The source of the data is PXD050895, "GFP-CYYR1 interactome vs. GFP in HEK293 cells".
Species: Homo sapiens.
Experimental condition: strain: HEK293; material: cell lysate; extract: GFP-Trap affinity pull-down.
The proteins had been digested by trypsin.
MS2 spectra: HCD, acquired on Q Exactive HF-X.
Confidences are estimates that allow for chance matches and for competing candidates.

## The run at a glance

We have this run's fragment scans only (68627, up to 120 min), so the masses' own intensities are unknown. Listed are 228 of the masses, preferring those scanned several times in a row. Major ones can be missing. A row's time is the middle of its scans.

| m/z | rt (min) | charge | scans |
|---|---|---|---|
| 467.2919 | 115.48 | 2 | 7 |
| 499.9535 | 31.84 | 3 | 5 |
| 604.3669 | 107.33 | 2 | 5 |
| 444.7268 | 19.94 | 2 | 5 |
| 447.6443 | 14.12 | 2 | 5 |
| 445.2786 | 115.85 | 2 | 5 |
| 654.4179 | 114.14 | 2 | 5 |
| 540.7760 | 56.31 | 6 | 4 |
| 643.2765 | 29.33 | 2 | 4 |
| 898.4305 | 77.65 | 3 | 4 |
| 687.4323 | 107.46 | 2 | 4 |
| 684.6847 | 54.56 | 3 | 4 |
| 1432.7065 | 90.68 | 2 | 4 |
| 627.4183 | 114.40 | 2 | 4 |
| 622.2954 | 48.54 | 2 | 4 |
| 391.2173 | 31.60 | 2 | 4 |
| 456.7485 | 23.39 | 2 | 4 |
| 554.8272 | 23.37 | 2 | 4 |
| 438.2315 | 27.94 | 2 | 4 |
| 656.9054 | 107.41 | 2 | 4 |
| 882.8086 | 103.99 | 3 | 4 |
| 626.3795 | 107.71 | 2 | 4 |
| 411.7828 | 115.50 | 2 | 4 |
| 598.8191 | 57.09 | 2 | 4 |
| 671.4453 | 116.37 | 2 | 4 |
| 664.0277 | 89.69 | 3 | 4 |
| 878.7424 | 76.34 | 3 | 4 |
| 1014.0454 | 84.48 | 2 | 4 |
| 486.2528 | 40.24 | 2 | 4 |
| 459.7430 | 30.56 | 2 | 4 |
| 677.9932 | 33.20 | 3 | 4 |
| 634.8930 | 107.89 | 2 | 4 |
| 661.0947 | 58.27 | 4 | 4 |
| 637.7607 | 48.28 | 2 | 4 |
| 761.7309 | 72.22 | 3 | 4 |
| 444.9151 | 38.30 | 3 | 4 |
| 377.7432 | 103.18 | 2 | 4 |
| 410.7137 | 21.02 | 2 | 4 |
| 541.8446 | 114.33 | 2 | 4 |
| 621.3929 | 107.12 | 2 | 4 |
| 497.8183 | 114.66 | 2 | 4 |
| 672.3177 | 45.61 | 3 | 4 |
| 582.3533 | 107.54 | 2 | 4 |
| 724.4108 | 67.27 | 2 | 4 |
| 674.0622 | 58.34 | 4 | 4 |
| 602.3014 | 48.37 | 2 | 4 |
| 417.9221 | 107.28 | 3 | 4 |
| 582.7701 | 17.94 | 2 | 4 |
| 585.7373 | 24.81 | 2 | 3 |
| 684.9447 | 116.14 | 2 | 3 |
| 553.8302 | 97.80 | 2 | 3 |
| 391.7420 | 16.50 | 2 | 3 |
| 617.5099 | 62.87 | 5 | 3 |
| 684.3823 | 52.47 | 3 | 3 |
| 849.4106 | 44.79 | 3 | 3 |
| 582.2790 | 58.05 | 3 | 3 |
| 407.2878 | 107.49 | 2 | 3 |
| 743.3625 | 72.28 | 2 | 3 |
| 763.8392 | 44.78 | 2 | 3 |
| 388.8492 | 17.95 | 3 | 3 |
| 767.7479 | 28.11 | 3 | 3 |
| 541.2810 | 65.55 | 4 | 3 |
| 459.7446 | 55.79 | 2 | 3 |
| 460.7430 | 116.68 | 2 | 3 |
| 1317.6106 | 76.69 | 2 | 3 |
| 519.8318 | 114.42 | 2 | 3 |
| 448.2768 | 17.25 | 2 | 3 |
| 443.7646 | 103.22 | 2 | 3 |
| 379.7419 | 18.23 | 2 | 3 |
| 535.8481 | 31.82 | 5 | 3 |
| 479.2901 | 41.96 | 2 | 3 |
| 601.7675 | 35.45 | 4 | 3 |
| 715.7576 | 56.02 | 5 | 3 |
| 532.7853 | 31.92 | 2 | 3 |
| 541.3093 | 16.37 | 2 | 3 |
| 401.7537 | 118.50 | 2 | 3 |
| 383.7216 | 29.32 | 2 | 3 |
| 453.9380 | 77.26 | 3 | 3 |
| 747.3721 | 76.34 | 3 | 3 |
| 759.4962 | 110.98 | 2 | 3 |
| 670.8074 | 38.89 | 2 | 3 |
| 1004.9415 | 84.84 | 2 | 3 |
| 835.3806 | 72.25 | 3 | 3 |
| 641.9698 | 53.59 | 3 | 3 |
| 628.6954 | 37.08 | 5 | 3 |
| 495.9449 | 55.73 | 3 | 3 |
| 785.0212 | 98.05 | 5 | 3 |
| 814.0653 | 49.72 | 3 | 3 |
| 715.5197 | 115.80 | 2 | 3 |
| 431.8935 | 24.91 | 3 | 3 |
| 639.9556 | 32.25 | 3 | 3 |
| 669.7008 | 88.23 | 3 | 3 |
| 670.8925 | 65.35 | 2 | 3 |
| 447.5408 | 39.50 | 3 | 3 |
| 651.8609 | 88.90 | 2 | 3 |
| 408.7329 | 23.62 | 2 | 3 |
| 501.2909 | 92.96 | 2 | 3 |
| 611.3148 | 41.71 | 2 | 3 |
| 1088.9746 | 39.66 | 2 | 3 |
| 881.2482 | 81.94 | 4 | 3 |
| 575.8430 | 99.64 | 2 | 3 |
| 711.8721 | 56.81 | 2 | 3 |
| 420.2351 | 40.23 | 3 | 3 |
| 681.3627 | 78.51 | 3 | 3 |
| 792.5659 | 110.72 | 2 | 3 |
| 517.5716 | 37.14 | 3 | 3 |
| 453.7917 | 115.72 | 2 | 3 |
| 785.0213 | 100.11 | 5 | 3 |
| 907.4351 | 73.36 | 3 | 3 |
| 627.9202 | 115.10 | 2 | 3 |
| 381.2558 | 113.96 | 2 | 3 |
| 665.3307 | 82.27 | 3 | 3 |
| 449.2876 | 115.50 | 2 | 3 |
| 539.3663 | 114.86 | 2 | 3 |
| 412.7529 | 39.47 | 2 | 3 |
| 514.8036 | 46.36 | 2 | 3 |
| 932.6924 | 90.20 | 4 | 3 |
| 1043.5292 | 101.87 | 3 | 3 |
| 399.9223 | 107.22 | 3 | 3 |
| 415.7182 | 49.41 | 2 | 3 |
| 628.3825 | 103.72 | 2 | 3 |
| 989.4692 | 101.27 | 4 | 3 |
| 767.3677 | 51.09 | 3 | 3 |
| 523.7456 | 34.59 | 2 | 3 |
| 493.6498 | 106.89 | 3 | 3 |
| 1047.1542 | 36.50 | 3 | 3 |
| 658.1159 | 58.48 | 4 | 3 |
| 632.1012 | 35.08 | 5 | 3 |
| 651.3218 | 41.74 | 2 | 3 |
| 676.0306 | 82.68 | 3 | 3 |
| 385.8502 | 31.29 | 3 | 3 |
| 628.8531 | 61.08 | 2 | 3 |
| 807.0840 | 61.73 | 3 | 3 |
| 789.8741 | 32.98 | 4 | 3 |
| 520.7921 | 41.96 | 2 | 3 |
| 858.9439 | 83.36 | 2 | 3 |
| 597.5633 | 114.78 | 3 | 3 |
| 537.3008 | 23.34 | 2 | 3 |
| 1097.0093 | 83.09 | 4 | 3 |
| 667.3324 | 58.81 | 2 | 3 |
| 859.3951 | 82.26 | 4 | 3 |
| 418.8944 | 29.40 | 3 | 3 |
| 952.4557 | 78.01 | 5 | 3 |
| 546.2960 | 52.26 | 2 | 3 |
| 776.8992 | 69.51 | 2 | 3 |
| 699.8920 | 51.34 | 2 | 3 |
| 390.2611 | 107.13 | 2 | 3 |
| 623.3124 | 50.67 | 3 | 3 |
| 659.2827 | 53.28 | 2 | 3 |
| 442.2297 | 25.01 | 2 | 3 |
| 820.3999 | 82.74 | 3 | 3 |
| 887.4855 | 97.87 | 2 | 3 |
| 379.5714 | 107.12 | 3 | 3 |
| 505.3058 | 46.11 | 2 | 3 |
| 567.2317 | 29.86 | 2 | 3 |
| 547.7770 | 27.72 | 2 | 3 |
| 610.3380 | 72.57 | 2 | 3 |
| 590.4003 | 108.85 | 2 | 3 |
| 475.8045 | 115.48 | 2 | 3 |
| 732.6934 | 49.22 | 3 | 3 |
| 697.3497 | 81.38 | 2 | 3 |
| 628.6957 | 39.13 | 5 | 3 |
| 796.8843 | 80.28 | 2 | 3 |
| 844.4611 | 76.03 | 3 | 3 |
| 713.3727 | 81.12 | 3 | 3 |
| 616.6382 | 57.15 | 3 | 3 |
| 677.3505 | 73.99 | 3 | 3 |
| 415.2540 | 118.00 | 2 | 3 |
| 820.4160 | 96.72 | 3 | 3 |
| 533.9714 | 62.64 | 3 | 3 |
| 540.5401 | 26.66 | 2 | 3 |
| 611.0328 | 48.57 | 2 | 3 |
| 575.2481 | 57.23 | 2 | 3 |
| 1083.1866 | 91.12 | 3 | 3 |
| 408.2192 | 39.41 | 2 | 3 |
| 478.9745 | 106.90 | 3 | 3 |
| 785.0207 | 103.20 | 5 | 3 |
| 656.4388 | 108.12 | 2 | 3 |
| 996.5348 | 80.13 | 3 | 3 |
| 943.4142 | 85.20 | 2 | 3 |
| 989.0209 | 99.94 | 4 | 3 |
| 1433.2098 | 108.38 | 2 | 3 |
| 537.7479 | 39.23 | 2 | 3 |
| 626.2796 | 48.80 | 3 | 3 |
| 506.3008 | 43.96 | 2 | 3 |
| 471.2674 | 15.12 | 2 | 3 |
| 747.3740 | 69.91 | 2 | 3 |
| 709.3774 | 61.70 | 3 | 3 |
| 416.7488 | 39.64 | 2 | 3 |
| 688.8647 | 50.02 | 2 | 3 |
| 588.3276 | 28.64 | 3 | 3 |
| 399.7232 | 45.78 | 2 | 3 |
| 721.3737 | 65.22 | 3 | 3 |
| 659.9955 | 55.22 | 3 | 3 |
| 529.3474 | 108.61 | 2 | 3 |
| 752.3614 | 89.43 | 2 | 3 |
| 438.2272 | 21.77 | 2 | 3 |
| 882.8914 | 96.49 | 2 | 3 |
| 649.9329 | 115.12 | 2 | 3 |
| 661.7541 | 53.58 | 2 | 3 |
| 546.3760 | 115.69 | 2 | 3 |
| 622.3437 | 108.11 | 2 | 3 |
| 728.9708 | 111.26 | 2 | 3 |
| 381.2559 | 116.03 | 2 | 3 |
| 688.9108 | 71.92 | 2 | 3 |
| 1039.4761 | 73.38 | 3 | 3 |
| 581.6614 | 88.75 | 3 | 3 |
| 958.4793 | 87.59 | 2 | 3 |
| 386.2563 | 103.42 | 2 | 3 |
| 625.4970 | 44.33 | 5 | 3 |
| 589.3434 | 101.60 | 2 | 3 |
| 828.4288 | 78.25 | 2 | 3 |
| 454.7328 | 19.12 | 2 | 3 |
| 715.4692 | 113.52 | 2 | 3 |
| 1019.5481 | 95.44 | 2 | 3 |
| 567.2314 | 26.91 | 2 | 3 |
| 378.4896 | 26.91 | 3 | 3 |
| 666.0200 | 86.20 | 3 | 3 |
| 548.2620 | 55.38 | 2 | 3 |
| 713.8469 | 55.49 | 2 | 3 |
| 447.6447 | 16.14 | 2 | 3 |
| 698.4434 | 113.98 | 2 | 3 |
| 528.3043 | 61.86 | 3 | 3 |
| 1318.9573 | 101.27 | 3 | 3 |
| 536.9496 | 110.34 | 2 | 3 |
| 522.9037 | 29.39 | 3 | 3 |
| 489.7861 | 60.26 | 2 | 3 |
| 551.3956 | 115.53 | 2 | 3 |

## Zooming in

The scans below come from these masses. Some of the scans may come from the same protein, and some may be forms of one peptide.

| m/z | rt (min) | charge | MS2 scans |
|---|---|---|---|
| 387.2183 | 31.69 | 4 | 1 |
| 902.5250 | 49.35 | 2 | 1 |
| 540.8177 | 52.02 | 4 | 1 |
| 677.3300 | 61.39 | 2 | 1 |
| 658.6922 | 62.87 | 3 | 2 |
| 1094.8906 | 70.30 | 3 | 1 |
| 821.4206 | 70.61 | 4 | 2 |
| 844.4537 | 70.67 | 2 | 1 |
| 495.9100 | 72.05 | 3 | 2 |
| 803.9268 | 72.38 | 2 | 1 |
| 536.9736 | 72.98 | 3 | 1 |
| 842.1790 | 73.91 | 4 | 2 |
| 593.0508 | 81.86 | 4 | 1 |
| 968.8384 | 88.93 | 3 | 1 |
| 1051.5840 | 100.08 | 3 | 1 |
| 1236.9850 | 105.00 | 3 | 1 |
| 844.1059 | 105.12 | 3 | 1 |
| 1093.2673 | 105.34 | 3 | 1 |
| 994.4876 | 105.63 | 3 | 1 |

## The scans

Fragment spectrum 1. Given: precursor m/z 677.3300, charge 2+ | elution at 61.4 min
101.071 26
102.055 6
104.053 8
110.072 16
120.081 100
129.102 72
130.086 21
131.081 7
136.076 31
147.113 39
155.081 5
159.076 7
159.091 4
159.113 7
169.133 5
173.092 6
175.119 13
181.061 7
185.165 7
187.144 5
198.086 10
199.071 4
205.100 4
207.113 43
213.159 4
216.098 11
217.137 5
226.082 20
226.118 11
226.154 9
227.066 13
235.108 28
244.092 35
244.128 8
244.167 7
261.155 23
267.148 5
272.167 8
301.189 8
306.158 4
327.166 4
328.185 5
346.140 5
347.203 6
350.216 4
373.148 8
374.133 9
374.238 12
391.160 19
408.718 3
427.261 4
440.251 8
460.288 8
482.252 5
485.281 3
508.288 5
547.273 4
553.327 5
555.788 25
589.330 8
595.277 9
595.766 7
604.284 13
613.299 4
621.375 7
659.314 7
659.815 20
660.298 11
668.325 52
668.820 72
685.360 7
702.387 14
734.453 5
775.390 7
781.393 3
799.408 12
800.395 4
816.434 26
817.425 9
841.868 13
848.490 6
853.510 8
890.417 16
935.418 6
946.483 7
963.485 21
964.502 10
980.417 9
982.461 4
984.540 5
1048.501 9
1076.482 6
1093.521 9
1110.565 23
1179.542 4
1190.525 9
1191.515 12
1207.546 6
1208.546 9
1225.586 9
Fragment assignments: 147.113 is y1 +K, 261.155 is y2 +N, 374.238 is y3 +L, 702.387 is y6 +GRD, 816.434 is y7 +N, 408.718 is y7 2+, 482.252 is y8 2+ +F, 1110.565 is y9 +F, 555.788 is y9 2+, 1225.586 is y10 +D, 613.299 is y10 2+, 244.092 is b2 +QD, 391.160 is b3 +F, 980.417 is b8, 1207.546 is b10 +LN, 129.102 is y1-H2O, 130.086 is y1-NH3, 244.128 is y2-NH3, 685.360 is y6-NH3, 799.408 is y7-NH3, 547.273 is y9-NH3 2+, 226.082 is b2-H2O, 227.066 is b2-NH3, 373.148 is b3-H2O, 374.133 is b3-NH3, 1076.482 is b9-NH3, 1190.525 is b10-NH3, 595.277 is b10-H2O 2+, 595.766 is b10-NH3 2+, 101.071 is a1, 216.098 is a2, 668.325 is parent-H2O 2+, 668.820 is parent-NH3 2+, 120.081 is imm. F, 1208.546 is b10 isotope
Putative peptide: QDFFNGRDLNK, probability 0.99
Protein: Heat shock 70 kDa protein 1A (HSPA1A, P0DMV8)

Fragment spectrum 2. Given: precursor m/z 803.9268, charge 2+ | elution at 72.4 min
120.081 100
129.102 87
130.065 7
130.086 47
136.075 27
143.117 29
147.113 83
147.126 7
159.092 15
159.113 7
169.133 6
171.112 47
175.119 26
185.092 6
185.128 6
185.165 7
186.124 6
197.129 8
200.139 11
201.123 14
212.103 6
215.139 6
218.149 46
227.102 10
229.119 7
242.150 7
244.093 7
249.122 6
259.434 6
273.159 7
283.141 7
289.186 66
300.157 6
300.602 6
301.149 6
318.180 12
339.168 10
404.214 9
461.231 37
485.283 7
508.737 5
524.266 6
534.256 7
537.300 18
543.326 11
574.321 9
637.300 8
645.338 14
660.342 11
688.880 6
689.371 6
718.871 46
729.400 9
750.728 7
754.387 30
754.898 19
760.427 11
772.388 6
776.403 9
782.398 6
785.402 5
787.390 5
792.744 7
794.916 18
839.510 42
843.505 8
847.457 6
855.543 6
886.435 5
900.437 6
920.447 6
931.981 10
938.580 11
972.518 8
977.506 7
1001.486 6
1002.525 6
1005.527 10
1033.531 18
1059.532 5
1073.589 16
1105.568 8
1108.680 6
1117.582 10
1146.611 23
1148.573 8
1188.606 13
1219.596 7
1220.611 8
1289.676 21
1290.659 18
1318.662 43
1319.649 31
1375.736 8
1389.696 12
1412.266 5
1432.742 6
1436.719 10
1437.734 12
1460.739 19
Fragment assignments: 147.113 is y1 +K, 218.149 is y2 +A, 289.186 is y3 +A, 404.214 is y4 +D, 461.231 is y5 +G, 574.321 is y6 +I, 843.505 is y8 +RL, 1073.589 is y10 +TE, 537.300 is y10 2+, 1188.606 is y11 +D, 1289.676 is y12 +T, 645.338 is y12 2+, 1436.719 is y13 +F, 718.871 is y13 2+, 754.387 is y14 2+ +A, 171.112 is b2 +VA, 318.180 is b3 +F, 534.256 is b5 +TD, 920.447 is b8 +TER, 1033.531 is b9 +L, 1146.611 is b10 +I, 1318.662 is b12 +GD, 1389.696 is b13 +A, 1460.739 is b14 +A, 129.102 is y1-H2O, 130.086 is y1-NH3, 200.139 is y2-H2O, 201.123 is y2-NH3, 143.117 is a2, 1290.659 is a12, 1432.742 is a14, 794.916 is parent-H2O 2+, 244.093 is internal GDA, 249.122 is internal FT, 120.081 is imm. F, 1437.734 is y13 isotope
Putative peptide: VAFTDTERLIGDAAK, probability 0.99
Protein: Heat shock 70 kDa protein 1A (HSPA1A, P0DMV8) (or a close relative)

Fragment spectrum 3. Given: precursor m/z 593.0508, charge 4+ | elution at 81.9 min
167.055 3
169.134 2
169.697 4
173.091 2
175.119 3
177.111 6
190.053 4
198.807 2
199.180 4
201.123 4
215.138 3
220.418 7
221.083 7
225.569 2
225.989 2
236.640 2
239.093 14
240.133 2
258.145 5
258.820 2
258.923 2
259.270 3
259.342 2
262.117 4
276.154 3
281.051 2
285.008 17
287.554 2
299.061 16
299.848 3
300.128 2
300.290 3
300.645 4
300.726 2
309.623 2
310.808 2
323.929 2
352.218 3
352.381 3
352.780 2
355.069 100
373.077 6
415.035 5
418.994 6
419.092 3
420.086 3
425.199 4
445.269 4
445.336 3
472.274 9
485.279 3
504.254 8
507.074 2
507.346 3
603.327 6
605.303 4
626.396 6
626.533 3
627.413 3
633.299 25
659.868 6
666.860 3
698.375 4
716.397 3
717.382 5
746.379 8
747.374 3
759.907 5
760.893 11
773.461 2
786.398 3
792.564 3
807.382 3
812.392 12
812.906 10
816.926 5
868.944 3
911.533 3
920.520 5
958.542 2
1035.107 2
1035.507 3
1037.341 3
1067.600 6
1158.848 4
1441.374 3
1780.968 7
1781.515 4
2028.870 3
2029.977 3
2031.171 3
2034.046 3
Fragment assignments: 276.154 is y2 +EK, 472.274 is y4 +PV, 236.640 is y4 2+, 603.327 is y10 2+, 659.868 is y11 2+ +L, 717.382 is y12 2+ +D, 760.893 is y13 2+ +S, 868.944 is y15 2+ +LC, 504.254 is b4, 633.299 is b5 +E, 746.379 is b6 +L, 425.199 is b7 2+ +C, 258.145 is y2-H2O, 605.303 is a5
Putative peptide: ARFEELCSDLFRSTLEPVEK, probability 0.90
Protein: Heat shock 70 kDa protein 1A (HSPA1A, P0DMV8) (or a close relative)

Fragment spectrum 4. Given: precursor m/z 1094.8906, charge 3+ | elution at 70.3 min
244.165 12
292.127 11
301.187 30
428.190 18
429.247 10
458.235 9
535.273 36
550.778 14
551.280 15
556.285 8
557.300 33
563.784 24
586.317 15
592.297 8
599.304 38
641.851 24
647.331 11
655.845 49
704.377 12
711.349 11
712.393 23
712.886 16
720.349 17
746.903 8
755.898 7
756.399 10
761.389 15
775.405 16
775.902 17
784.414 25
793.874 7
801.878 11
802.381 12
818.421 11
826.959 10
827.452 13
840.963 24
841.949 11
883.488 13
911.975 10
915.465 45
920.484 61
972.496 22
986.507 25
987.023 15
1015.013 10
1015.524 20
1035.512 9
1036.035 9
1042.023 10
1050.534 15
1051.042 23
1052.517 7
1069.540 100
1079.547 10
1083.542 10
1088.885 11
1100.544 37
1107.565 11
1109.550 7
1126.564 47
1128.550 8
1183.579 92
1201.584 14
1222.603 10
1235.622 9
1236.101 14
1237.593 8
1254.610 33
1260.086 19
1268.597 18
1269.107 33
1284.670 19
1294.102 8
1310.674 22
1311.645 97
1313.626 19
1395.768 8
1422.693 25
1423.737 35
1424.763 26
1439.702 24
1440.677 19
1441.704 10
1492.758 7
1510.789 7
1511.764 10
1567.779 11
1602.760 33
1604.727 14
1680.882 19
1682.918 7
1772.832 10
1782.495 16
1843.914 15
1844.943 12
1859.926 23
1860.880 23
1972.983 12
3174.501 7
Fragment assignments: 244.165 is y2 +PK, 301.187 is y3 +G, 429.247 is y4 +Q, 557.300 is y6 +GA, 704.377 is y7 +F, 761.389 is y8 +G, 818.421 is y9 +G, 915.465 is y10 +P, 458.235 is y10 2+, 972.496 is y11 +G, 1069.540 is y12 +P, 535.273 is y12 2+, 1126.564 is y13 +G, 563.784 is y13 2+, 1183.579 is y14 +G, 592.297 is y14 2+, 1254.610 is y15 +A, 1311.645 is y16 +G, 1439.702 is y17 +Q, 720.349 is y17 2+, 1602.760 is y18 +Y, 801.878 is y18 2+, 1859.926 is y21 +SGL, 1972.983 is y22 +I, 883.488 is b7, 986.507 is b8 +C, 1100.544 is b9 +N, 550.778 is b9 2+, 599.304 is b10 2+ +P, 1310.674 is b11 +I, 655.845 is b11 2+, 712.393 is b12 2+ +I, 1510.789 is b13 +S, 755.898 is b13 2+, 784.414 is b14 2+ +G, 1680.882 is b15 +L, 840.963 is b15 2+, 1015.013 is b18 2+ +YQG, 1050.534 is b19 2+ +A, 1107.565 is b21 2+ +GG, 1052.517 is y12-NH3, 1109.550 is y13-NH3, 1237.593 is y15-NH3, 1422.693 is y17-NH3, 1083.542 is b9-NH3, 647.331 is b11-NH3 2+, 746.903 is b13-H2O 2+, 775.405 is b14-H2O 2+, 775.902 is b14-NH3 2+, 1042.023 is b19-NH3 2+, 1511.764 is b31-NH3 2+, 1088.885 is parent-H2O 3+, 292.127 is internal YQ, 551.280 is b9 2+ isotope, 756.399 is b13 2+ isotope, 802.381 is y18 2+ isotope, 1051.042 is b19 2+ isotope
Putative peptide: RKELEQVCNPIISGLYQGAGGPGPGGFGAQGPK, probability 0.99
Protein: Heat shock 70 kDa protein 1A (HSPA1A, P0DMV8)

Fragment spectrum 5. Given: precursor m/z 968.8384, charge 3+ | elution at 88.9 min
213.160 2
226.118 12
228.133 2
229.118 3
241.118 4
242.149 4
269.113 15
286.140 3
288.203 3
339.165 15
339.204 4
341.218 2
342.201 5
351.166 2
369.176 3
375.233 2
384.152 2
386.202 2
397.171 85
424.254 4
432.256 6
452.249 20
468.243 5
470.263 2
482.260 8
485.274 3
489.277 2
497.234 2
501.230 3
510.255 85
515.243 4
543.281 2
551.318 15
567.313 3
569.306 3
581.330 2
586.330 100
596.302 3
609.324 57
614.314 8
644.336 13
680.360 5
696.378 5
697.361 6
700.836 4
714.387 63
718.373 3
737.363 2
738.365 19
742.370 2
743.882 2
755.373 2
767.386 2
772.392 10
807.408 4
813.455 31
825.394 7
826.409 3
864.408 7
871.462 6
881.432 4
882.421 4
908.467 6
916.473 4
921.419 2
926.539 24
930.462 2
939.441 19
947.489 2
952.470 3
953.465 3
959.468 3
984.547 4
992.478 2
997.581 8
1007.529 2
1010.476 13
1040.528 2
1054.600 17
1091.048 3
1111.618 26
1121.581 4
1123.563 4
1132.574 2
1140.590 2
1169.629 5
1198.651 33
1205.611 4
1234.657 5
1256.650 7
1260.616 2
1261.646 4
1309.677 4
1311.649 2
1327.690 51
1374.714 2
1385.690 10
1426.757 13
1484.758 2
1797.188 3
Fragment assignments: 807.408 is y8, 908.467 is y9 +T, 1007.529 is y10 +V, 1121.581 is y11 +N, 1234.657 is y12 +L, 1040.528 is y20 2+, 1091.048 is y21 2+ +T, 1140.590 is y22 2+ +V, 1261.646 is y24 2+ +IE, 916.473 is y26 3+ +PQ, 1385.690 is b13, 1256.650 is b24 2+, 718.373 is y7-H2O, 609.324 is y12-NH3 2+
Putative peptide: GVPQIEVTFDIDANGILNVTATDKSTGK isolated at M+1, probability 0.90
Protein: Heat shock 70 kDa protein 1A (HSPA1A, P0DMV8) (or a close relative)

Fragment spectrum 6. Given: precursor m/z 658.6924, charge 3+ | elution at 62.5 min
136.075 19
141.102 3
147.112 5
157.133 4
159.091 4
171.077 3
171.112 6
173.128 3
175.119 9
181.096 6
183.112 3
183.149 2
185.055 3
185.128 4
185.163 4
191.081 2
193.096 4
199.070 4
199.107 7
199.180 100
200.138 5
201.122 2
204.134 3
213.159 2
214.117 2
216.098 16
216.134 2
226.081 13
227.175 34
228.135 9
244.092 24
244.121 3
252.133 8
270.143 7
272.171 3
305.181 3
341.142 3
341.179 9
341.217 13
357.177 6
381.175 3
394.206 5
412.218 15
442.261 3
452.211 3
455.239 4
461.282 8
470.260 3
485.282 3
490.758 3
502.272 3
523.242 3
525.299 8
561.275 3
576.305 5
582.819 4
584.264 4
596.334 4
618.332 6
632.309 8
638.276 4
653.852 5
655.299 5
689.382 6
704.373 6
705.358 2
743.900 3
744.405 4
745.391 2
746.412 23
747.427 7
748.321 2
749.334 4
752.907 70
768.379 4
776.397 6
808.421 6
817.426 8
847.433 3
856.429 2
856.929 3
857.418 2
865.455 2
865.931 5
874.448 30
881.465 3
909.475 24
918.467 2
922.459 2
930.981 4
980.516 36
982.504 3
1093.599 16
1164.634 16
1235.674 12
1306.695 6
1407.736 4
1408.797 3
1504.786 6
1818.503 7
Fragment assignments: 147.112 is y1 +K, 204.134 is y2 +G, 305.181 is y3 +T, 461.282 is y4 +R, 576.305 is y5 +D, 689.382 is y6 +L, 746.412 is y7 +G, 909.475 is y8 +Y, 455.239 is y8 2+, 980.516 is y9 +A, 490.758 is y9 2+, 1093.599 is y10 +I, 1164.634 is y11 +A, 582.819 is y11 2+, 1235.674 is y12 +A, 618.332 is y12 2+, 1306.695 is y13 +A, 653.852 is y13 2+, 1407.736 is y14 +T, 704.373 is y14 2+, 1504.786 is y15 +P, 752.907 is y15 2+, 817.426 is y16 2+ +E, 874.448 is y17 2+ +N, 930.981 is y18 2+ +I, 227.175 is b2 +II, 341.217 is b3 +N, 470.260 is b4 +E, 881.465 is b9, 743.900 is y15-H2O 2+, 744.405 is y15-NH3 2+, 808.421 is y16-H2O 2+, 865.455 is y17-H2O 2+, 865.931 is y17-NH3 2+, 199.180 is a2, 442.261 is a4, 157.133 is internal AI-CO, 171.112 is internal GL, 181.096 is internal PT-H2O, 185.128 is internal AI, 199.107 is internal PT, 200.138 is internal IN-CO, 214.117 is internal AAA, 216.098 is internal NE-CO, 226.081 is internal NE-H2O, 228.135 is internal IN, 244.092 is internal NE, 252.133 is internal PTA-H2O, 270.143 is internal PTA, 341.142 is internal NEP, 341.179 is internal PTAA, 357.177 is internal INE, 412.218 is internal PTAAA, 525.299 is internal PTAAAI, 136.075 is imm. Y
Putative peptide: IINEPTAAAIAYGLDRTGK, probability 0.99
Protein: Heat shock 70 kDa protein 1A (HSPA1A, P0DMV8)

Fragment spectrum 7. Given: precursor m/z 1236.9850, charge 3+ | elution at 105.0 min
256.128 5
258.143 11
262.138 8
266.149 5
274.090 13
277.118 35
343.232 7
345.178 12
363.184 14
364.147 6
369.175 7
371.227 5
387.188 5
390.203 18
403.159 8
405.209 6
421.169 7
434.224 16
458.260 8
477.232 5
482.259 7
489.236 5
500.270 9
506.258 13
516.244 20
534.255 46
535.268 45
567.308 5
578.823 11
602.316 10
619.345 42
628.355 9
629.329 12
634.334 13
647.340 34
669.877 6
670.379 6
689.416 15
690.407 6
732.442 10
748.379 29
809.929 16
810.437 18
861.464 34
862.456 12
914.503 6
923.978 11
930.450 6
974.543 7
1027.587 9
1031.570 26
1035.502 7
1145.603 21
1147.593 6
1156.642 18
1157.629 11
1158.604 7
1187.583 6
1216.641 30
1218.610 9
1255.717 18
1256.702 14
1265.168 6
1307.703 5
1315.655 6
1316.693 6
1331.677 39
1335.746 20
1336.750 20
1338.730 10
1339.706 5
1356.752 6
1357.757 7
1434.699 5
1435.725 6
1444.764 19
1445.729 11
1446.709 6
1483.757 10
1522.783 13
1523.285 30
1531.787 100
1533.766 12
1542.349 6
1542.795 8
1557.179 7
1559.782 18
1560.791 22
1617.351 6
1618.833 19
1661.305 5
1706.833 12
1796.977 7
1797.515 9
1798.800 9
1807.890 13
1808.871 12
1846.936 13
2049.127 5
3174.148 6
Fragment assignments: 262.138 is y2 +DK, 363.184 is y3 +T, 434.224 is y4 +A, 535.268 is y5 +T, 634.334 is y6 +V, 748.379 is y7 +N, 861.464 is y8 +L, 974.543 is y9 +I, 1031.570 is y10 +G, 1145.603 is y11 +N, 1216.641 is y12 +A, 1331.677 is y13 +D, 1444.764 is y14 +I, 1559.782 is y15 +D, 1706.833 is y16 +F, 1807.890 is y17 +T, 1187.583 is y22 2+, 1531.787 is y29 2+, 277.118 is b2 +FE, 390.203 is b3 +L, 477.232 is b4 +S, 534.255 is b5 +G, 647.340 is b6 +I, 1335.746 is b13, 1339.706 is b25 2+, 345.178 is y3-H2O, 1522.783 is y29-H2O 2+, 1523.285 is y29-NH3 2+, 516.244 is b5-H2O, 629.329 is b6-H2O, 506.258 is a5, 619.345 is a6, 258.143 is internal LSG, 266.149 is internal PPA, 364.147 is internal TFD, 371.227 is internal LSGI, 387.188 is internal ELSG, 567.308 is internal PQIEV, 1336.750 is b13 isotope, 1560.791 is y15 isotope
Putative peptide: FELSGIPPAPR[Methyl]GVPQIEVTFDIDANGILNVTATDK, probability 0.80
Protein: Heat shock 70 kDa protein 1A (HSPA1A, P0DMV8), if the peptide is right

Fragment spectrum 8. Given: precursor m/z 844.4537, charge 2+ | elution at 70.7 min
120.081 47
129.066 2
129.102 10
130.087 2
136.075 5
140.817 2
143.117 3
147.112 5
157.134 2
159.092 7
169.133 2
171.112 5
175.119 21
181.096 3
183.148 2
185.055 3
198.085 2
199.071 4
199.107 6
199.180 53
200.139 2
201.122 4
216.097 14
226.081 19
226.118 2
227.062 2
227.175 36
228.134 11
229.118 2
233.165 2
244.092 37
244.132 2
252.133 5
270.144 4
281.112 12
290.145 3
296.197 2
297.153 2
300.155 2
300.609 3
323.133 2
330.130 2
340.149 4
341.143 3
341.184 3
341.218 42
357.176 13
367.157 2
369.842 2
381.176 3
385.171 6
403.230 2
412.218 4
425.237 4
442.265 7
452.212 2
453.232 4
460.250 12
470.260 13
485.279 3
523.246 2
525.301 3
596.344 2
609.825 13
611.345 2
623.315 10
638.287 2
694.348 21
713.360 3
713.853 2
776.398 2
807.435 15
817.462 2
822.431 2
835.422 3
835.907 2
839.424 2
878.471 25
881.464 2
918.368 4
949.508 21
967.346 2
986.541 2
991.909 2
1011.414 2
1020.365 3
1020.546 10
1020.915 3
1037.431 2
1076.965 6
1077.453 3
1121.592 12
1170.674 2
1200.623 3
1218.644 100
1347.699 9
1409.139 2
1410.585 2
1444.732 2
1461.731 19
Against scan 6, this peptide measures about 286.16 Da lighter. Shared peaks include that scan's b2, b3, b4 and b9. Moved by the same mass: scan 6's y4 to 175.119 (y1 here), y5 to 290.145 (y2 here), y6 to 403.230 (y3 here), y7 to 460.250 (y4 here), y8 to 623.315 (y5 here).
Fragment assignments: 175.119 is y1 +R, 290.145 is y2 +D, 403.230 is y3 +L, 460.250 is y4 +G, 623.315 is y5 +Y, 694.348 is y6 +A, 807.435 is y7 +I, 878.471 is y8 +A, 949.508 is y9 +A, 1020.546 is y10 +A, 1121.592 is y11 +T, 1218.644 is y12 +P, 609.825 is y12 2+, 1347.699 is y13 +E, 1461.731 is y14 +N, 227.175 is b2 +II, 341.218 is b3 +N, 470.260 is b4 +E, 881.464 is b9, 453.232 is b4-NH3, 199.180 is a2, 442.265 is a4, 143.117 is internal GL-CO, 171.112 is internal GL, 181.096 is internal PT-H2O, 199.107 is internal PT, 200.139 is internal IN-CO, 201.122 is internal LD-CO, 216.097 is internal NE-CO, 226.081 is internal NE-H2O, 228.134 is internal IN, 229.118 is internal LD, 244.092 is internal NE, 252.133 is internal PTA-H2O, 270.144 is internal PTA, 323.133 is internal NEP-H2O, 341.143 is internal NEP, 341.184 is internal PTAA, 357.176 is internal INE, 412.218 is internal PTAAA, 525.301 is internal PTAAAI, 136.075 is imm. Y
Putative peptide: IINEPTAAAIAYGLDR, probability 0.99
Protein: Heat shock 70 kDa protein 1A (HSPA1A, P0DMV8) (or a close relative)

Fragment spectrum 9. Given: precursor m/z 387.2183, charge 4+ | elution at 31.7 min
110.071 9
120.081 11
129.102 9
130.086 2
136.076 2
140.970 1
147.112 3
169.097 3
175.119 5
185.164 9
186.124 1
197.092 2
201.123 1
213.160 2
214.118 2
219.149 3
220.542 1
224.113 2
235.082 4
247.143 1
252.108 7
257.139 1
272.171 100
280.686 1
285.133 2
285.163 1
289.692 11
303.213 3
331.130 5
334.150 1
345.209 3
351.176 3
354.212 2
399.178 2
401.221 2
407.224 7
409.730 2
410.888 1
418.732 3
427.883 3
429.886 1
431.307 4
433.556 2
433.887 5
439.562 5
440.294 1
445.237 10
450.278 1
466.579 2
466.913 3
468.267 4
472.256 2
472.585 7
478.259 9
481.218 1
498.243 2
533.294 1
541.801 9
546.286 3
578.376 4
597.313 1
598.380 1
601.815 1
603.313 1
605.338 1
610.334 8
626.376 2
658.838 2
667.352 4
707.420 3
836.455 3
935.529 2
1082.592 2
Fragment assignments: 147.112 is y1 +K, 303.213 is y2 +R, 431.307 is y3 +K, 578.376 is y4 +F, 289.692 is y4 2+, 707.420 is y5 +E, 354.212 is y5 2+, 836.455 is y6 +E, 418.732 is y6 2+, 935.529 is y7 +V, 468.267 is y7 2+, 1082.592 is y8 +F, 541.801 is y8 2+, 610.334 is y9 2+ +H, 407.224 is y9 3+, 667.352 is y10 2+ +N, 445.237 is y10 3+, 478.259 is y11 3+ +V, 213.160 is b2 +LV, 129.102 is y1-H2O, 130.086 is y1-NH3, 345.209 is y5-H2O 2+, 409.730 is y6-H2O 2+, 601.815 is y9-NH3 2+, 658.838 is y10-NH3 2+, 185.164 is a2, 351.176 is internal VNH, 399.178 is internal NHF, 498.243 is internal VNHF, 110.071 is imm. H, 120.081 is imm. F
Putative peptide: LVNHFVEEFKRK, probability 0.99
Protein: Heat shock 70 kDa protein 1A (HSPA1A, P0DMV8)

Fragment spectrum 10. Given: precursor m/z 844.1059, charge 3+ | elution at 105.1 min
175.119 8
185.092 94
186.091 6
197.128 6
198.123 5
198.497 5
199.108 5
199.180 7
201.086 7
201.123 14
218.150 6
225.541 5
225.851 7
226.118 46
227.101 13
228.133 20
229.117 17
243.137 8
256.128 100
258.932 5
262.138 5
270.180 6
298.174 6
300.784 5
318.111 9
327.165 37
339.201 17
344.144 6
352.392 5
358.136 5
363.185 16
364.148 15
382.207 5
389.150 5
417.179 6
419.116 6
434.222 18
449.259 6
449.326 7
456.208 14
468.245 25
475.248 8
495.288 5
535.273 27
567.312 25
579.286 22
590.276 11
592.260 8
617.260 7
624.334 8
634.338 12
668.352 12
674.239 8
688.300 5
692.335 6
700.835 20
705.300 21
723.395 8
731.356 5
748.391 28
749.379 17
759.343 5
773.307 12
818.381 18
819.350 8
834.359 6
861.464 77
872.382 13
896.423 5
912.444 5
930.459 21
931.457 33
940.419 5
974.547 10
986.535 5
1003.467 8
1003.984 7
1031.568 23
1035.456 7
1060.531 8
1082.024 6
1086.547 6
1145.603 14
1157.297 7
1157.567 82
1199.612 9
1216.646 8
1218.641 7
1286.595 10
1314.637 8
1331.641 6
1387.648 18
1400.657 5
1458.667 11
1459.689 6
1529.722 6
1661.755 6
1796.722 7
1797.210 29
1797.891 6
Fragment assignments: 262.138 is y2 +DK, 363.185 is y3 +T, 434.222 is y4 +A, 535.273 is y5 +T, 634.338 is y6 +V, 748.391 is y7 +N, 861.464 is y8 +L, 974.547 is y9 +I, 1031.568 is y10 +G, 1145.603 is y11 +N, 1216.646 is y12 +A, 382.207 is b4, 495.288 is b5 +I, 624.334 is b6 +E, 723.395 is b7 +V, 1086.547 is b10 +TFD, 1199.612 is b11 +I, 1314.637 is b12 +D, 731.356 is y7-NH3, 339.201 is internal PQI, 344.144 is internal DID, 358.136 is internal DANG, 364.148 is internal TFD, 468.245 is internal PQIE, 567.312 is internal PQIEV
Putative peptide: GVPQIEVTFDIDANGILNVTATDK, probability 0.99
Protein: Heat shock 70 kDa protein 1A (HSPA1A, P0DMV8) (or a close relative)

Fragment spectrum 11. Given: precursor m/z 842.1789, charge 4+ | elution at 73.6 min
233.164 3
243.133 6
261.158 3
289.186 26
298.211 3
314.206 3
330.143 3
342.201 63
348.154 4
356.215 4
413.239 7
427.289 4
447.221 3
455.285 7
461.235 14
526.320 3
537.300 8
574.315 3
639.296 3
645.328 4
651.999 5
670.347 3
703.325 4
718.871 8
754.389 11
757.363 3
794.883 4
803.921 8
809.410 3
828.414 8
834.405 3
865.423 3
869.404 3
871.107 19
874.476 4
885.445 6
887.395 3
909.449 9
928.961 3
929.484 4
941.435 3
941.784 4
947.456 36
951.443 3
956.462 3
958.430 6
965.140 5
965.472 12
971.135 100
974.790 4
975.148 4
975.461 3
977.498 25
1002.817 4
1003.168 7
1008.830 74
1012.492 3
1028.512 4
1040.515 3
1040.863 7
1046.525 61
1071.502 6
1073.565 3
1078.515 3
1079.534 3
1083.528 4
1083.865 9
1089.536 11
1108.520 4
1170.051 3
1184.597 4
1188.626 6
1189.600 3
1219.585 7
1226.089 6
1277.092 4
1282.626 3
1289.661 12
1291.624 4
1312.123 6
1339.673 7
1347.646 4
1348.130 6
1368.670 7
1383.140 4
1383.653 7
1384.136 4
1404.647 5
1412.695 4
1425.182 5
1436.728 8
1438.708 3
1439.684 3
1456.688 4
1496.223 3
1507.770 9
Against scan 2, this peptide measures about 1758.85 Da heavier. Recurring here: that scan's y6, y10 2+, y11, y12, y12 2+, y13, y13 2+ and y14 2+.
Fragment assignments: 289.186 is y3 +AAK, 461.235 is y5 +GD, 574.315 is y6 +I, 537.300 is y10 2+, 1188.626 is y11 +D, 1289.661 is y12 +T, 645.328 is y12 2+, 1436.728 is y13 +F, 718.871 is y13 2+, 1507.770 is y14 +A, 754.389 is y14 2+, 803.921 is y15 2+ +V, 885.445 is y16 2+ +Y, 928.961 is y17 2+ +S, 977.498 is y18 2+ +P, 651.999 is y18 3+, 809.410 is y22 3+, 828.414 is y23 3+ +G, 871.107 is y24 3+ +Q, 909.449 is y25 3+ +D, 947.456 is y26 3+ +N, 971.135 is y27 3+ +A, 1008.830 is y28 3+ +I, 1046.525 is y29 3+ +I, 342.201 is b3 +VEI, 455.285 is b4 +I, 526.320 is b5 +A, 1412.695 is b13, 965.472 is b18 2+, 1089.536 is b20 2+ +FT, 865.423 is b8-H2O, 956.462 is b18-H2O 2+, 314.206 is a3, 427.289 is a4, 243.133 is internal EI, 298.211 is internal IIA, 330.143 is internal PSY-H2O, 348.154 is internal PSY, 356.215 is internal EII, 447.221 is internal PSYV
Putative peptide: VEIIANDQGNRTTPSYVAFTDTERLIGDAAK, probability 0.99
Protein: Heat shock 70 kDa protein 1A (HSPA1A, P0DMV8) (or a close relative)

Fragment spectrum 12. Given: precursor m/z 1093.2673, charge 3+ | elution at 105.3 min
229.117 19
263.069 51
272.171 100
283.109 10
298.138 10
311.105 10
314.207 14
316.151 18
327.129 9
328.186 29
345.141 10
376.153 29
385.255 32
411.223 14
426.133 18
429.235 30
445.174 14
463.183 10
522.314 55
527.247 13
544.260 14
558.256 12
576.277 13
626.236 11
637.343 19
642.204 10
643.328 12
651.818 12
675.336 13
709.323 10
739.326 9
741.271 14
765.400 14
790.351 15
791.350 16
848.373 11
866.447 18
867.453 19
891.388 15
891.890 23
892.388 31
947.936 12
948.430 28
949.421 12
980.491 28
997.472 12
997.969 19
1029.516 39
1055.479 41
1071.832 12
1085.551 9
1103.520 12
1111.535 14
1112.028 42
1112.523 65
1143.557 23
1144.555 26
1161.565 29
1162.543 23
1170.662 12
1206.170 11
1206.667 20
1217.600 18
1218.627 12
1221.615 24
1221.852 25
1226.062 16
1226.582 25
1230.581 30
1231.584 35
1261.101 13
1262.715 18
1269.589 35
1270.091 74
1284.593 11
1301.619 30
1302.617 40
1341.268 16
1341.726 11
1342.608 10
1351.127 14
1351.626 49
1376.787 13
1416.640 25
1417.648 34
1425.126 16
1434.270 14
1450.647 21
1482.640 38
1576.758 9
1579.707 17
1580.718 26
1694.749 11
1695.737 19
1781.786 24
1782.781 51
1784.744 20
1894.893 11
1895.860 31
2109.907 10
Fragment assignments: 1218.627 is y12, 1170.662 is y22 2+, 1206.170 is y23 2+ +A, 1262.715 is y24 2+ +I, 527.247 is b5, 867.453 is b9, 1206.667 is y23 2+ isotope
Putative peptide: [Gln->pyro-Glu]-QATKDAGVIAGLNVLRIINEPTAAAIAYGLDR, probability 0.60
Protein: Heat shock 70 kDa protein 1A (HSPA1A, P0DMV8), if the peptide is right

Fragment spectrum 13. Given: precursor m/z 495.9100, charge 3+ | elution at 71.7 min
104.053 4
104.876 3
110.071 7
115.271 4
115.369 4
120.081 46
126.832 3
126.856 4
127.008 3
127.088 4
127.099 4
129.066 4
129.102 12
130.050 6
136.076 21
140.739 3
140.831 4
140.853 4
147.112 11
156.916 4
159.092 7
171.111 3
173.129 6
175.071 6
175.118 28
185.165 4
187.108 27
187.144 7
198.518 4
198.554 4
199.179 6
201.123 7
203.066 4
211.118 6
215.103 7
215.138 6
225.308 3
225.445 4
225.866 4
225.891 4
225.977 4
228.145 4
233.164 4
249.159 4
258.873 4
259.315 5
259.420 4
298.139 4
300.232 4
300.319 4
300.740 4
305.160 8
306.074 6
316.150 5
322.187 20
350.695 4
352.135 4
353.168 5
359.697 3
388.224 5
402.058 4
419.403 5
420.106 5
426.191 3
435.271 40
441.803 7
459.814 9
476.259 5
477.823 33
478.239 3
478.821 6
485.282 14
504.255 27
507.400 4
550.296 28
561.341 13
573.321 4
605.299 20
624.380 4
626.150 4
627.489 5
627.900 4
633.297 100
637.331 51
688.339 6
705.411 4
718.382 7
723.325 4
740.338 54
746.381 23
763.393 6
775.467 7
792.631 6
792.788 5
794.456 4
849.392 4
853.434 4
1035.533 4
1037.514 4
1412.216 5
Relative to scan 3, the neutral mass is about 883.47 Da lighter. Shared peaks include that scan's b4, b5 and b6.
Fragment assignments: 175.118 is y1 +R, 322.187 is y2 +F, 435.271 is y3 +L, 550.296 is y4 +D, 637.331 is y5 +S, 740.338 is y6 +C, 228.145 is b2 +AR, 504.255 is b4 +FE, 633.297 is b5 +E, 746.381 is b6 +L, 849.392 is b7 +C, 305.160 is y2-NH3, 211.118 is b2-NH3, 476.259 is a4, 605.299 is a5, 718.382 is a6, 175.071 is internal SD-CO, 203.066 is internal SD, 298.139 is internal SDL-H2O, 306.074 is internal CSD, 316.150 is internal SDL, 120.081 is imm. F
Putative peptide: ARFEELCSDLFR, probability 0.99
Protein: Heat shock 70 kDa protein 1A (HSPA1A, P0DMV8) (or a close relative)

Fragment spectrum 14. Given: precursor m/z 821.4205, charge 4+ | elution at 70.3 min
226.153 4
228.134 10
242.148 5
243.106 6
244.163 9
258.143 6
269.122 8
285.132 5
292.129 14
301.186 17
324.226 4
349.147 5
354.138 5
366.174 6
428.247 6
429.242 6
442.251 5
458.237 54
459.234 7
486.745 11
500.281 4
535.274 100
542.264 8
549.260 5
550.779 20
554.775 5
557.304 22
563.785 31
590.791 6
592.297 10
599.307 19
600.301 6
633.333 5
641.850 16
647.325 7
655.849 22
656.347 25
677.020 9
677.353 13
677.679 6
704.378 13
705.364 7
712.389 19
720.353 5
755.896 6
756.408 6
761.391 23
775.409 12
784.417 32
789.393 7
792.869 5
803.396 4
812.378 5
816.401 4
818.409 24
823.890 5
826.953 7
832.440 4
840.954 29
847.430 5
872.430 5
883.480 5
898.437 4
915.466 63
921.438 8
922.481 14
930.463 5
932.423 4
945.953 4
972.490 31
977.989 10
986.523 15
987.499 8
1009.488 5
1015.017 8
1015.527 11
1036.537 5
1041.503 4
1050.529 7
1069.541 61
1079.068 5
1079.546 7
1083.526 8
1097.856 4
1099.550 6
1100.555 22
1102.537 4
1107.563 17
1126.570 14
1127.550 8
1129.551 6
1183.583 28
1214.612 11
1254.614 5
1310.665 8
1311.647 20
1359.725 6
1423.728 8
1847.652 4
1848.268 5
The same neutral mass as scan 4, at another charge and at about the same time. Recurring here: scan 4's y12 2+, y13, y13 2+, y14, y14 2+, y15, y16 and y17 2+.
Fragment assignments: 244.163 is y2 +PK, 301.186 is y3 +G, 429.242 is y4 +Q, 500.281 is y5 +A, 557.304 is y6 +G, 704.378 is y7 +F, 761.391 is y8 +G, 818.409 is y9 +G, 915.466 is y10 +P, 458.237 is y10 2+, 972.490 is y11 +G, 486.745 is y11 2+, 1069.541 is y12 +P, 535.274 is y12 2+, 1126.570 is y13 +G, 563.785 is y13 2+, 1183.583 is y14 +G, 592.297 is y14 2+, 1254.614 is y15 +A, 1311.647 is y16 +G, 720.353 is y17 2+ +Q, 930.463 is y21 2+, 784.417 is b6, 442.251 is b7 2+ +V, 986.523 is b8 +C, 1100.555 is b9 +N, 550.779 is b9 2+, 599.307 is b10 2+ +P, 1310.665 is b11 +I, 655.849 is b11 2+, 712.389 is b12 2+ +I, 755.896 is b13 2+ +S, 840.954 is b15 2+ +GL, 922.481 is b16 2+ +Y, 1015.017 is b18 2+ +QG, 677.020 is b18 3+, 1050.529 is b19 2+ +A, 1079.068 is b20 2+ +G, 1107.563 is b21 2+ +G, 226.153 is y2-H2O, 898.437 is y10-NH3, 921.438 is y21-H2O 2+, 1083.526 is b9-NH3, 542.264 is b9-NH3 2+, 590.791 is b10-NH3 2+, 647.325 is b11-NH3 2+, 775.409 is b14-H2O 2+, 832.440 is b15-NH3 2+, 977.989 is b17-NH3 2+, 228.134 is internal QV, 243.106 is internal GAGG, 258.143 is internal KE, 269.122 is internal GGPG, 292.129 is internal YQ, 324.226 is internal PII, 349.147 is internal YQG, 366.174 is internal PGPGG, 656.347 is b11 2+ isotope, 677.353 is b18 3+ isotope, 1015.527 is b18 2+ isotope
Putative peptide: RKELEQVCNPIISGLYQGAGGPGPGGFGAQGPK, probability 0.99
Protein: Heat shock 70 kDa protein 1A (HSPA1A, P0DMV8)

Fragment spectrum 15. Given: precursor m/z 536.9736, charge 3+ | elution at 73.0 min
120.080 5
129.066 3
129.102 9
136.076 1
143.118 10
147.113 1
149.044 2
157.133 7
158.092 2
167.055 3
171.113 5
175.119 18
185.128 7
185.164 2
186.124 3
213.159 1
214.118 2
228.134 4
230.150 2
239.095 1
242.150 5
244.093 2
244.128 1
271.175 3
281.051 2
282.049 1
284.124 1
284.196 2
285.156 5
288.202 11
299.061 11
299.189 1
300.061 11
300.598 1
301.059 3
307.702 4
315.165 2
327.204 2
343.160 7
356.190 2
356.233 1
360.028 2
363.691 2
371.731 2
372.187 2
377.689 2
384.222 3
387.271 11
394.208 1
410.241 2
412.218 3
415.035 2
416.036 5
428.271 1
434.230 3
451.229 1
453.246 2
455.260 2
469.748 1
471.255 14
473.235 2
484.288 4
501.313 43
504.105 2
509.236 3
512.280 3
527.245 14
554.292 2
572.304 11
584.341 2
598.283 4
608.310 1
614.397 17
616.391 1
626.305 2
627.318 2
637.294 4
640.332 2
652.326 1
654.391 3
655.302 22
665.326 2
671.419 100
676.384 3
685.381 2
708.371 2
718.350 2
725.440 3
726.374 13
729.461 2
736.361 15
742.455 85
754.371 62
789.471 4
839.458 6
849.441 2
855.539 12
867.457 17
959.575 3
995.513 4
Fragment assignments: 175.119 is y1 +R, 288.202 is y2 +L, 387.271 is y3 +V, 501.313 is y4 +N, 614.397 is y5 +L, 307.702 is y5 2+, 671.419 is y6 +G, 742.455 is y7 +A, 371.731 is y7 2+, 855.539 is y8 +I, 428.271 is y8 2+, 284.124 is b3 +[Gln->pyro-Glu]-QAT, 412.218 is b4 +K, 527.245 is b5 +D, 598.283 is b6 +A, 655.302 is b7 +G, 754.371 is b8 +V, 377.689 is b8 2+, 867.457 is b9 +I, 434.230 is b9 2+, 469.748 is b10 2+ +A, 995.513 is b11 +G, 158.092 is y1-NH3, 271.175 is y2-NH3, 484.288 is y4-NH3, 299.189 is y5-NH3 2+, 654.391 is y6-NH3, 394.208 is b4-H2O, 509.236 is b5-H2O, 637.294 is b7-H2O, 736.361 is b8-H2O, 849.441 is b9-H2O, 384.222 is a4, 726.374 is a8, 839.458 is a9, 129.066 is internal AG, 143.118 is internal GL-CO, 157.133 is internal IA-CO, 171.113 is internal GL, 185.128 is internal IA, 185.164 is internal VI-CO, 186.124 is internal NV-CO, 213.159 is internal VI, 214.118 is internal NV, 228.134 is internal LN, 230.150 is internal TK, 242.150 is internal IAG, 244.093 is internal DAG, 244.128 is internal KD, 284.196 is internal VIA, 285.156 is internal GLN, 315.165 is internal KDA, 327.204 is internal LNV, 343.160 is internal DAGV, 356.190 is internal AGLN, 372.187 is internal KDAG
Putative peptide: [Gln->pyro-Glu]-QATKDAGVIAGLNVLR, probability 0.99
Protein: Heat shock 70 kDa protein 1A (HSPA1A, P0DMV8) (or a close relative)

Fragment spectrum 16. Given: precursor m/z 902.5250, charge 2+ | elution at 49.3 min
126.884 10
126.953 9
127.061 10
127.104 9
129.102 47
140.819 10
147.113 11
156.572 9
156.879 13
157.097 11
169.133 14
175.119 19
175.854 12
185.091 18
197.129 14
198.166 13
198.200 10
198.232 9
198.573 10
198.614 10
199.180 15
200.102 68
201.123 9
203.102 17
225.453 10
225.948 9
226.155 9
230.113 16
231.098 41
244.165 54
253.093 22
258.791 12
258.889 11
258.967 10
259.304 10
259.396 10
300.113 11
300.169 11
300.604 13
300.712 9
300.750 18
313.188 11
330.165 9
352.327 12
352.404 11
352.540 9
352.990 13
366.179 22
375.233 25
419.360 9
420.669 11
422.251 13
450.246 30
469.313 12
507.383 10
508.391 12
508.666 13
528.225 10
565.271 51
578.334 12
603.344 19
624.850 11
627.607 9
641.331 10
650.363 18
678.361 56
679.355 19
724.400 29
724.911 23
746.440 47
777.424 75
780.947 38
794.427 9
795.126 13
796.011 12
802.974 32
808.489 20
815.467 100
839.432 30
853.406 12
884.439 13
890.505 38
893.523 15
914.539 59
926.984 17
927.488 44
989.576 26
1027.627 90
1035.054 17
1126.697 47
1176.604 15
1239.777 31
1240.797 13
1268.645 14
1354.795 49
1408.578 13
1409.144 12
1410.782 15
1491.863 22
Fragment assignments: 147.113 is y1 +K, 244.165 is y2 +P, 815.467 is y8, 914.539 is y9 +V, 1027.627 is y10 +L, 1126.697 is y11 +V, 1239.777 is y12 +L, 1354.795 is y13 +D, 1491.863 is y14 +H, 746.440 is y14 2+, 802.974 is y15 2+ +I, 200.102 is b2 +AQ, 313.188 is b3 +I, 450.246 is b4 +H, 565.271 is b5 +D, 678.361 is b6 +L, 777.424 is b7 +V, 890.505 is b8 +L, 989.576 is b9 +V, 724.400 is b14 2+, 780.947 is b15 2+ +I, 129.102 is y1-H2O, 226.155 is y2-H2O, 422.251 is a4, 650.363 is a6, 893.523 is parent-H2O 2+, 157.097 is internal VG, 253.093 is internal HD, 366.179 is internal IHD
Putative peptide: AQIHDLVLVGGSTRIPK, probability 0.99
Protein: Heat shock 70 kDa protein 1A (HSPA1A, P0DMV8)

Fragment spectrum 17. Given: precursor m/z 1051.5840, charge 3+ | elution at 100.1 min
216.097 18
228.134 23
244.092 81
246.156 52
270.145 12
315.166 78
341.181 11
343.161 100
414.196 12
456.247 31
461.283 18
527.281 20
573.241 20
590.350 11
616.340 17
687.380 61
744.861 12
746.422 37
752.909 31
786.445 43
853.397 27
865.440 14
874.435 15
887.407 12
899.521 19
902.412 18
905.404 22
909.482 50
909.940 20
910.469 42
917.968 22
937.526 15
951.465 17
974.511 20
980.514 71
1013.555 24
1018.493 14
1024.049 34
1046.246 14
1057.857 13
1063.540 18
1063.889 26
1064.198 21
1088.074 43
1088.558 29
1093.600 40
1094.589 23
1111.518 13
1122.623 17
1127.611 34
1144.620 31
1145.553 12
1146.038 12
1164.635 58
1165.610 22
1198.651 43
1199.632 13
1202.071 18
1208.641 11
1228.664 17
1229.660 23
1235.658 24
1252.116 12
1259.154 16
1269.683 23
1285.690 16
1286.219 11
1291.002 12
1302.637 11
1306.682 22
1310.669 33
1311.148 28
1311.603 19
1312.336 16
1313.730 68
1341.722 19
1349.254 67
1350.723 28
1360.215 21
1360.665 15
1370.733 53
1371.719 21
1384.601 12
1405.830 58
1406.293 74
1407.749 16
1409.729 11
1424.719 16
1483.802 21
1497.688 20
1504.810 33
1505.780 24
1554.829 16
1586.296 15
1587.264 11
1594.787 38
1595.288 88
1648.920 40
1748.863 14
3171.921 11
Relative to scan 6, the neutral mass is about 1178.67 Da heavier. The peaks in common include scan 6's y9, y10, y11, y12, y14, y15, y15 2+ and y17 2+. Shifted by that mass: scan 6's b2 to 1405.830 (b14 here), b4 to 1648.920 (b16 here).
Fragment assignments: 461.283 is y4, 746.422 is y7 +GLD, 909.482 is y8 +Y, 980.514 is y9 +A, 1093.600 is y10 +I, 1164.635 is y11 +A, 1235.658 is y12 +A, 1407.749 is y14 +TA, 1504.810 is y15 +P, 752.909 is y15 2+, 874.435 is y17 2+ +NE, 1228.664 is y23 2+, 1313.730 is y25 2+ +GL, 1349.254 is y26 2+ +A, 244.092 is b3 +DAG, 343.161 is b4 +V, 456.247 is b5 +I, 527.281 is b6 +A, 590.350 is b12 2+, 1405.830 is b14 +II, 1648.920 is b16 +NE, 1122.623 is b23 2+, 865.440 is y17-H2O 2+, 216.097 is a3, 315.166 is a4, 228.134 is internal AGV, 270.145 is internal PTA, 341.181 is internal PTAA
Putative peptide: DAGVIAGLNVLRIINEPTAAAIAYGLDRTGK, probability 0.99
Protein: Heat shock 70 kDa protein 1A (HSPA1A, P0DMV8)

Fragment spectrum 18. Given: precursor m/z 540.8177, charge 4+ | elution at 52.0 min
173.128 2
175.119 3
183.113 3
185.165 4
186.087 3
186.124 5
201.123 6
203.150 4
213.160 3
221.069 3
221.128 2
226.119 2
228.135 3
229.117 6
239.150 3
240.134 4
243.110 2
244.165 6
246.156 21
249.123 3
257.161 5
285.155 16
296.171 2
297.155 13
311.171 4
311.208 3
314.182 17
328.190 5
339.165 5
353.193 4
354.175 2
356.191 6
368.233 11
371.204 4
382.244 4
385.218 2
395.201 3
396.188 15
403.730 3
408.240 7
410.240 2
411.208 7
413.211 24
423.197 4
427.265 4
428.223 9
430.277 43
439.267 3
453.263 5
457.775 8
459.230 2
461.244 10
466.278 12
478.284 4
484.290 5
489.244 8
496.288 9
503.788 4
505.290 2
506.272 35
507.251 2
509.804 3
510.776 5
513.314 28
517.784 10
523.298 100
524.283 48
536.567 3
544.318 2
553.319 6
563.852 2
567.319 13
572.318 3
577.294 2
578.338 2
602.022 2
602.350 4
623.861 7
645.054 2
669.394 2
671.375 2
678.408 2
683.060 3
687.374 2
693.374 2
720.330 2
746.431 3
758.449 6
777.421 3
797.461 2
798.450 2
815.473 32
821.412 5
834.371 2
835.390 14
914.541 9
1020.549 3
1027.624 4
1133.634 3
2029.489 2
Against scan 16, this peptide measures about 356.21 Da heavier. The peaks in common include scan 16's y2, y8, y9, y10 and y14 2+. Moved by the same mass: that scan's b3 to 669.394 (b6 here), b7 to 1133.634 (b10 here).
Fragment assignments: 244.165 is y2 +PK, 758.449 is y7, 815.473 is y8 +G, 408.240 is y8 2+, 914.541 is y9 +V, 457.775 is y9 2+, 1027.624 is y10 +L, 563.852 is y11 2+ +V, 746.431 is y14 2+ +HDL, 578.338 is y16 3+ +QI, 602.022 is y17 3+ +A, 683.060 is y19 3+ +DK, 229.117 is b2 +LD, 669.394 is b6, 403.730 is b7 2+ +H, 461.244 is b8 2+ +D, 517.784 is b9 2+ +L, 1133.634 is b10 +V, 567.319 is b10 2+, 623.861 is b11 2+ +L, 797.461 is y8-H2O, 798.450 is y8-NH3, 410.240 is b4-H2O, 201.123 is a2
Putative peptide: LDKAQIHDLVLVGGSTRIPK, probability 0.99
Protein: Heat shock 70 kDa protein 1A (HSPA1A, P0DMV8)

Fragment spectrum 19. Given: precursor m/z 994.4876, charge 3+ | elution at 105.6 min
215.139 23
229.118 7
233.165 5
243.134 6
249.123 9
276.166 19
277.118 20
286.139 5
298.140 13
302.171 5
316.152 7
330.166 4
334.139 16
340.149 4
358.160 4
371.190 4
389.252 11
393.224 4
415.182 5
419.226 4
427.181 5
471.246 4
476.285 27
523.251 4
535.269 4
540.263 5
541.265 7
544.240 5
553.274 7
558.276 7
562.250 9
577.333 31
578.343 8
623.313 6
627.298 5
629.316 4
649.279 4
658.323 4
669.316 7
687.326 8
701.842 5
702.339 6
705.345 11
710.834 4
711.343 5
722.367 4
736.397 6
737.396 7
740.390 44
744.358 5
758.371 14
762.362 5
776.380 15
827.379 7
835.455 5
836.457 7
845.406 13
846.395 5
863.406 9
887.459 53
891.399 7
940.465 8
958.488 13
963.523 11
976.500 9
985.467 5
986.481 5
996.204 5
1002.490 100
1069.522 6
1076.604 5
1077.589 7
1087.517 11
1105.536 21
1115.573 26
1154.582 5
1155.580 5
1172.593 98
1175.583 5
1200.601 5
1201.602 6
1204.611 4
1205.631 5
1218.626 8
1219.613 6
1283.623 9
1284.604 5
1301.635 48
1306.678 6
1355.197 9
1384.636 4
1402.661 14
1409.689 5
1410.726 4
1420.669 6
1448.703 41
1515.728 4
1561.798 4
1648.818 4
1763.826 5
Fragment assignments: 276.166 is y2 +TR, 389.252 is y3 +I, 476.285 is y4 +S, 577.333 is y5 +T, 740.390 is y6 +Y, 887.459 is y7 +F, 1002.490 is y8 +D, 1115.573 is y9 +I, 1172.593 is y10 +G, 1301.635 is y11 +E, 1448.703 is y12 +F, 1561.798 is y13 +L, 1648.818 is y14 +S, 1763.826 is y15 +D, 215.139 is b2 +TL, 302.171 is b3 +S, 705.345 is b7, 776.380 is b8 +A, 863.406 is b9 +S, 976.500 is b10 +L, 1105.536 is b11 +E, 1218.626 is b12 +I, 1420.669 is b14 +DS, 985.467 is y8-NH3, 1154.582 is y10-H2O, 1155.580 is y10-NH3, 1283.623 is y11-H2O, 1284.604 is y11-NH3, 371.190 is b4-H2O, 687.326 is b7-H2O, 758.371 is b8-H2O, 845.406 is b9-H2O, 846.395 is b9-NH3, 958.488 is b10-H2O, 1087.517 is b11-H2O, 1200.601 is b12-H2O, 1201.602 is b12-NH3, 1402.661 is b14-H2O, 1515.728 is b15-H2O, 229.118 is internal ID, 243.134 is internal LE, 249.123 is internal FE-CO, 277.118 is internal FE, 286.139 is internal GID, 298.140 is internal IDS-H2O, 316.152 is internal IDS, 330.166 is internal SLE, 334.139 is internal FEG, 340.149 is internal EID-H2O, 358.160 is internal EID, 415.182 is internal EGID, 471.246 is internal LEID
Putative peptide: TLSSSTQASLEIDSLFEGIDFYTSITR, probability 0.99
Protein: Heat shock 70 kDa protein 1A (HSPA1A, P0DMV8)

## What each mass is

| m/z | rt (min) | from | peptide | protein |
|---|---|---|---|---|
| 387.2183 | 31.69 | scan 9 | LVNHFVEEFKRK | HSPA1A |
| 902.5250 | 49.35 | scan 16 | AQIHDLVLVGGSTRIPK | HSPA1A |
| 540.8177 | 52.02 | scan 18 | LDKAQIHDLVLVGGSTRIPK | HSPA1A |
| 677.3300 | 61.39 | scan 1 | QDFFNGRDLNK | HSPA1A |
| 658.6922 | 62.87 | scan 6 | IINEPTAAAIAYGLDRTGK | HSPA1A |
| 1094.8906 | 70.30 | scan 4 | RKELEQVCNPIISGLYQGAGGPGPGGFGAQGPK | HSPA1A |
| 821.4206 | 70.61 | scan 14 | RKELEQVCNPIISGLYQGAGGPGPGGFGAQGPK | HSPA1A |
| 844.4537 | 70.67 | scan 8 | IINEPTAAAIAYGLDR | HSPA1A (or a close relative) |
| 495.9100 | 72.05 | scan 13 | ARFEELCSDLFR | HSPA1A (or a close relative) |
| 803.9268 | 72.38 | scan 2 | VAFTDTERLIGDAAK | HSPA1A (or a close relative) |
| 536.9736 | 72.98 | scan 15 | [Gln->pyro-Glu]-QATKDAGVIAGLNVLR | HSPA1A (or a close relative) |
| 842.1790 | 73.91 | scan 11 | VEIIANDQGNRTTPSYVAFTDTERLIGDAAK | HSPA1A (or a close relative) |
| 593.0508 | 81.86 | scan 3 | ARFEELCSDLFRSTLEPVEK | HSPA1A (or a close relative) |
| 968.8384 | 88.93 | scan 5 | GVPQIEVTFDIDANGILNVTATDKSTGK isolated at M+1 | HSPA1A (or a close relative) |
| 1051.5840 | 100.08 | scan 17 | DAGVIAGLNVLRIINEPTAAAIAYGLDRTGK | HSPA1A |
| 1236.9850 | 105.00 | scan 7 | FELSGIPPAPR[Methyl]GVPQIEVTFDIDANGILNVTATDK (uncertain) | HSPA1A, if the peptide is right |
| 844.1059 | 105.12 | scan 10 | GVPQIEVTFDIDANGILNVTATDK | HSPA1A (or a close relative) |
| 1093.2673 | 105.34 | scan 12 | [Gln->pyro-Glu]-QATKDAGVIAGLNVLRIINEPTAAAIAYGLDR (uncertain) | HSPA1A, if the peptide is right |
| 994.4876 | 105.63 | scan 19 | TLSSSTQASLEIDSLFEGIDFYTSITR | HSPA1A |

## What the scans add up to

- Scans 1, 2, 3, 4, 5, 6, 8, 9, 10, 11, 13, 14, 15, 16, 17, 18 and 19: 16 peptides of Heat shock 70 kDa protein 1A (HSPA1A, P0DMV8). These scans cover residues 26-56, 156-190, 237-248, 273-319, 326-345, 351-361, 470-497 and 596-628 of its 641 residues. 8 of the peptides could also come from a close relative. Scans 7 and 12 may belong here too.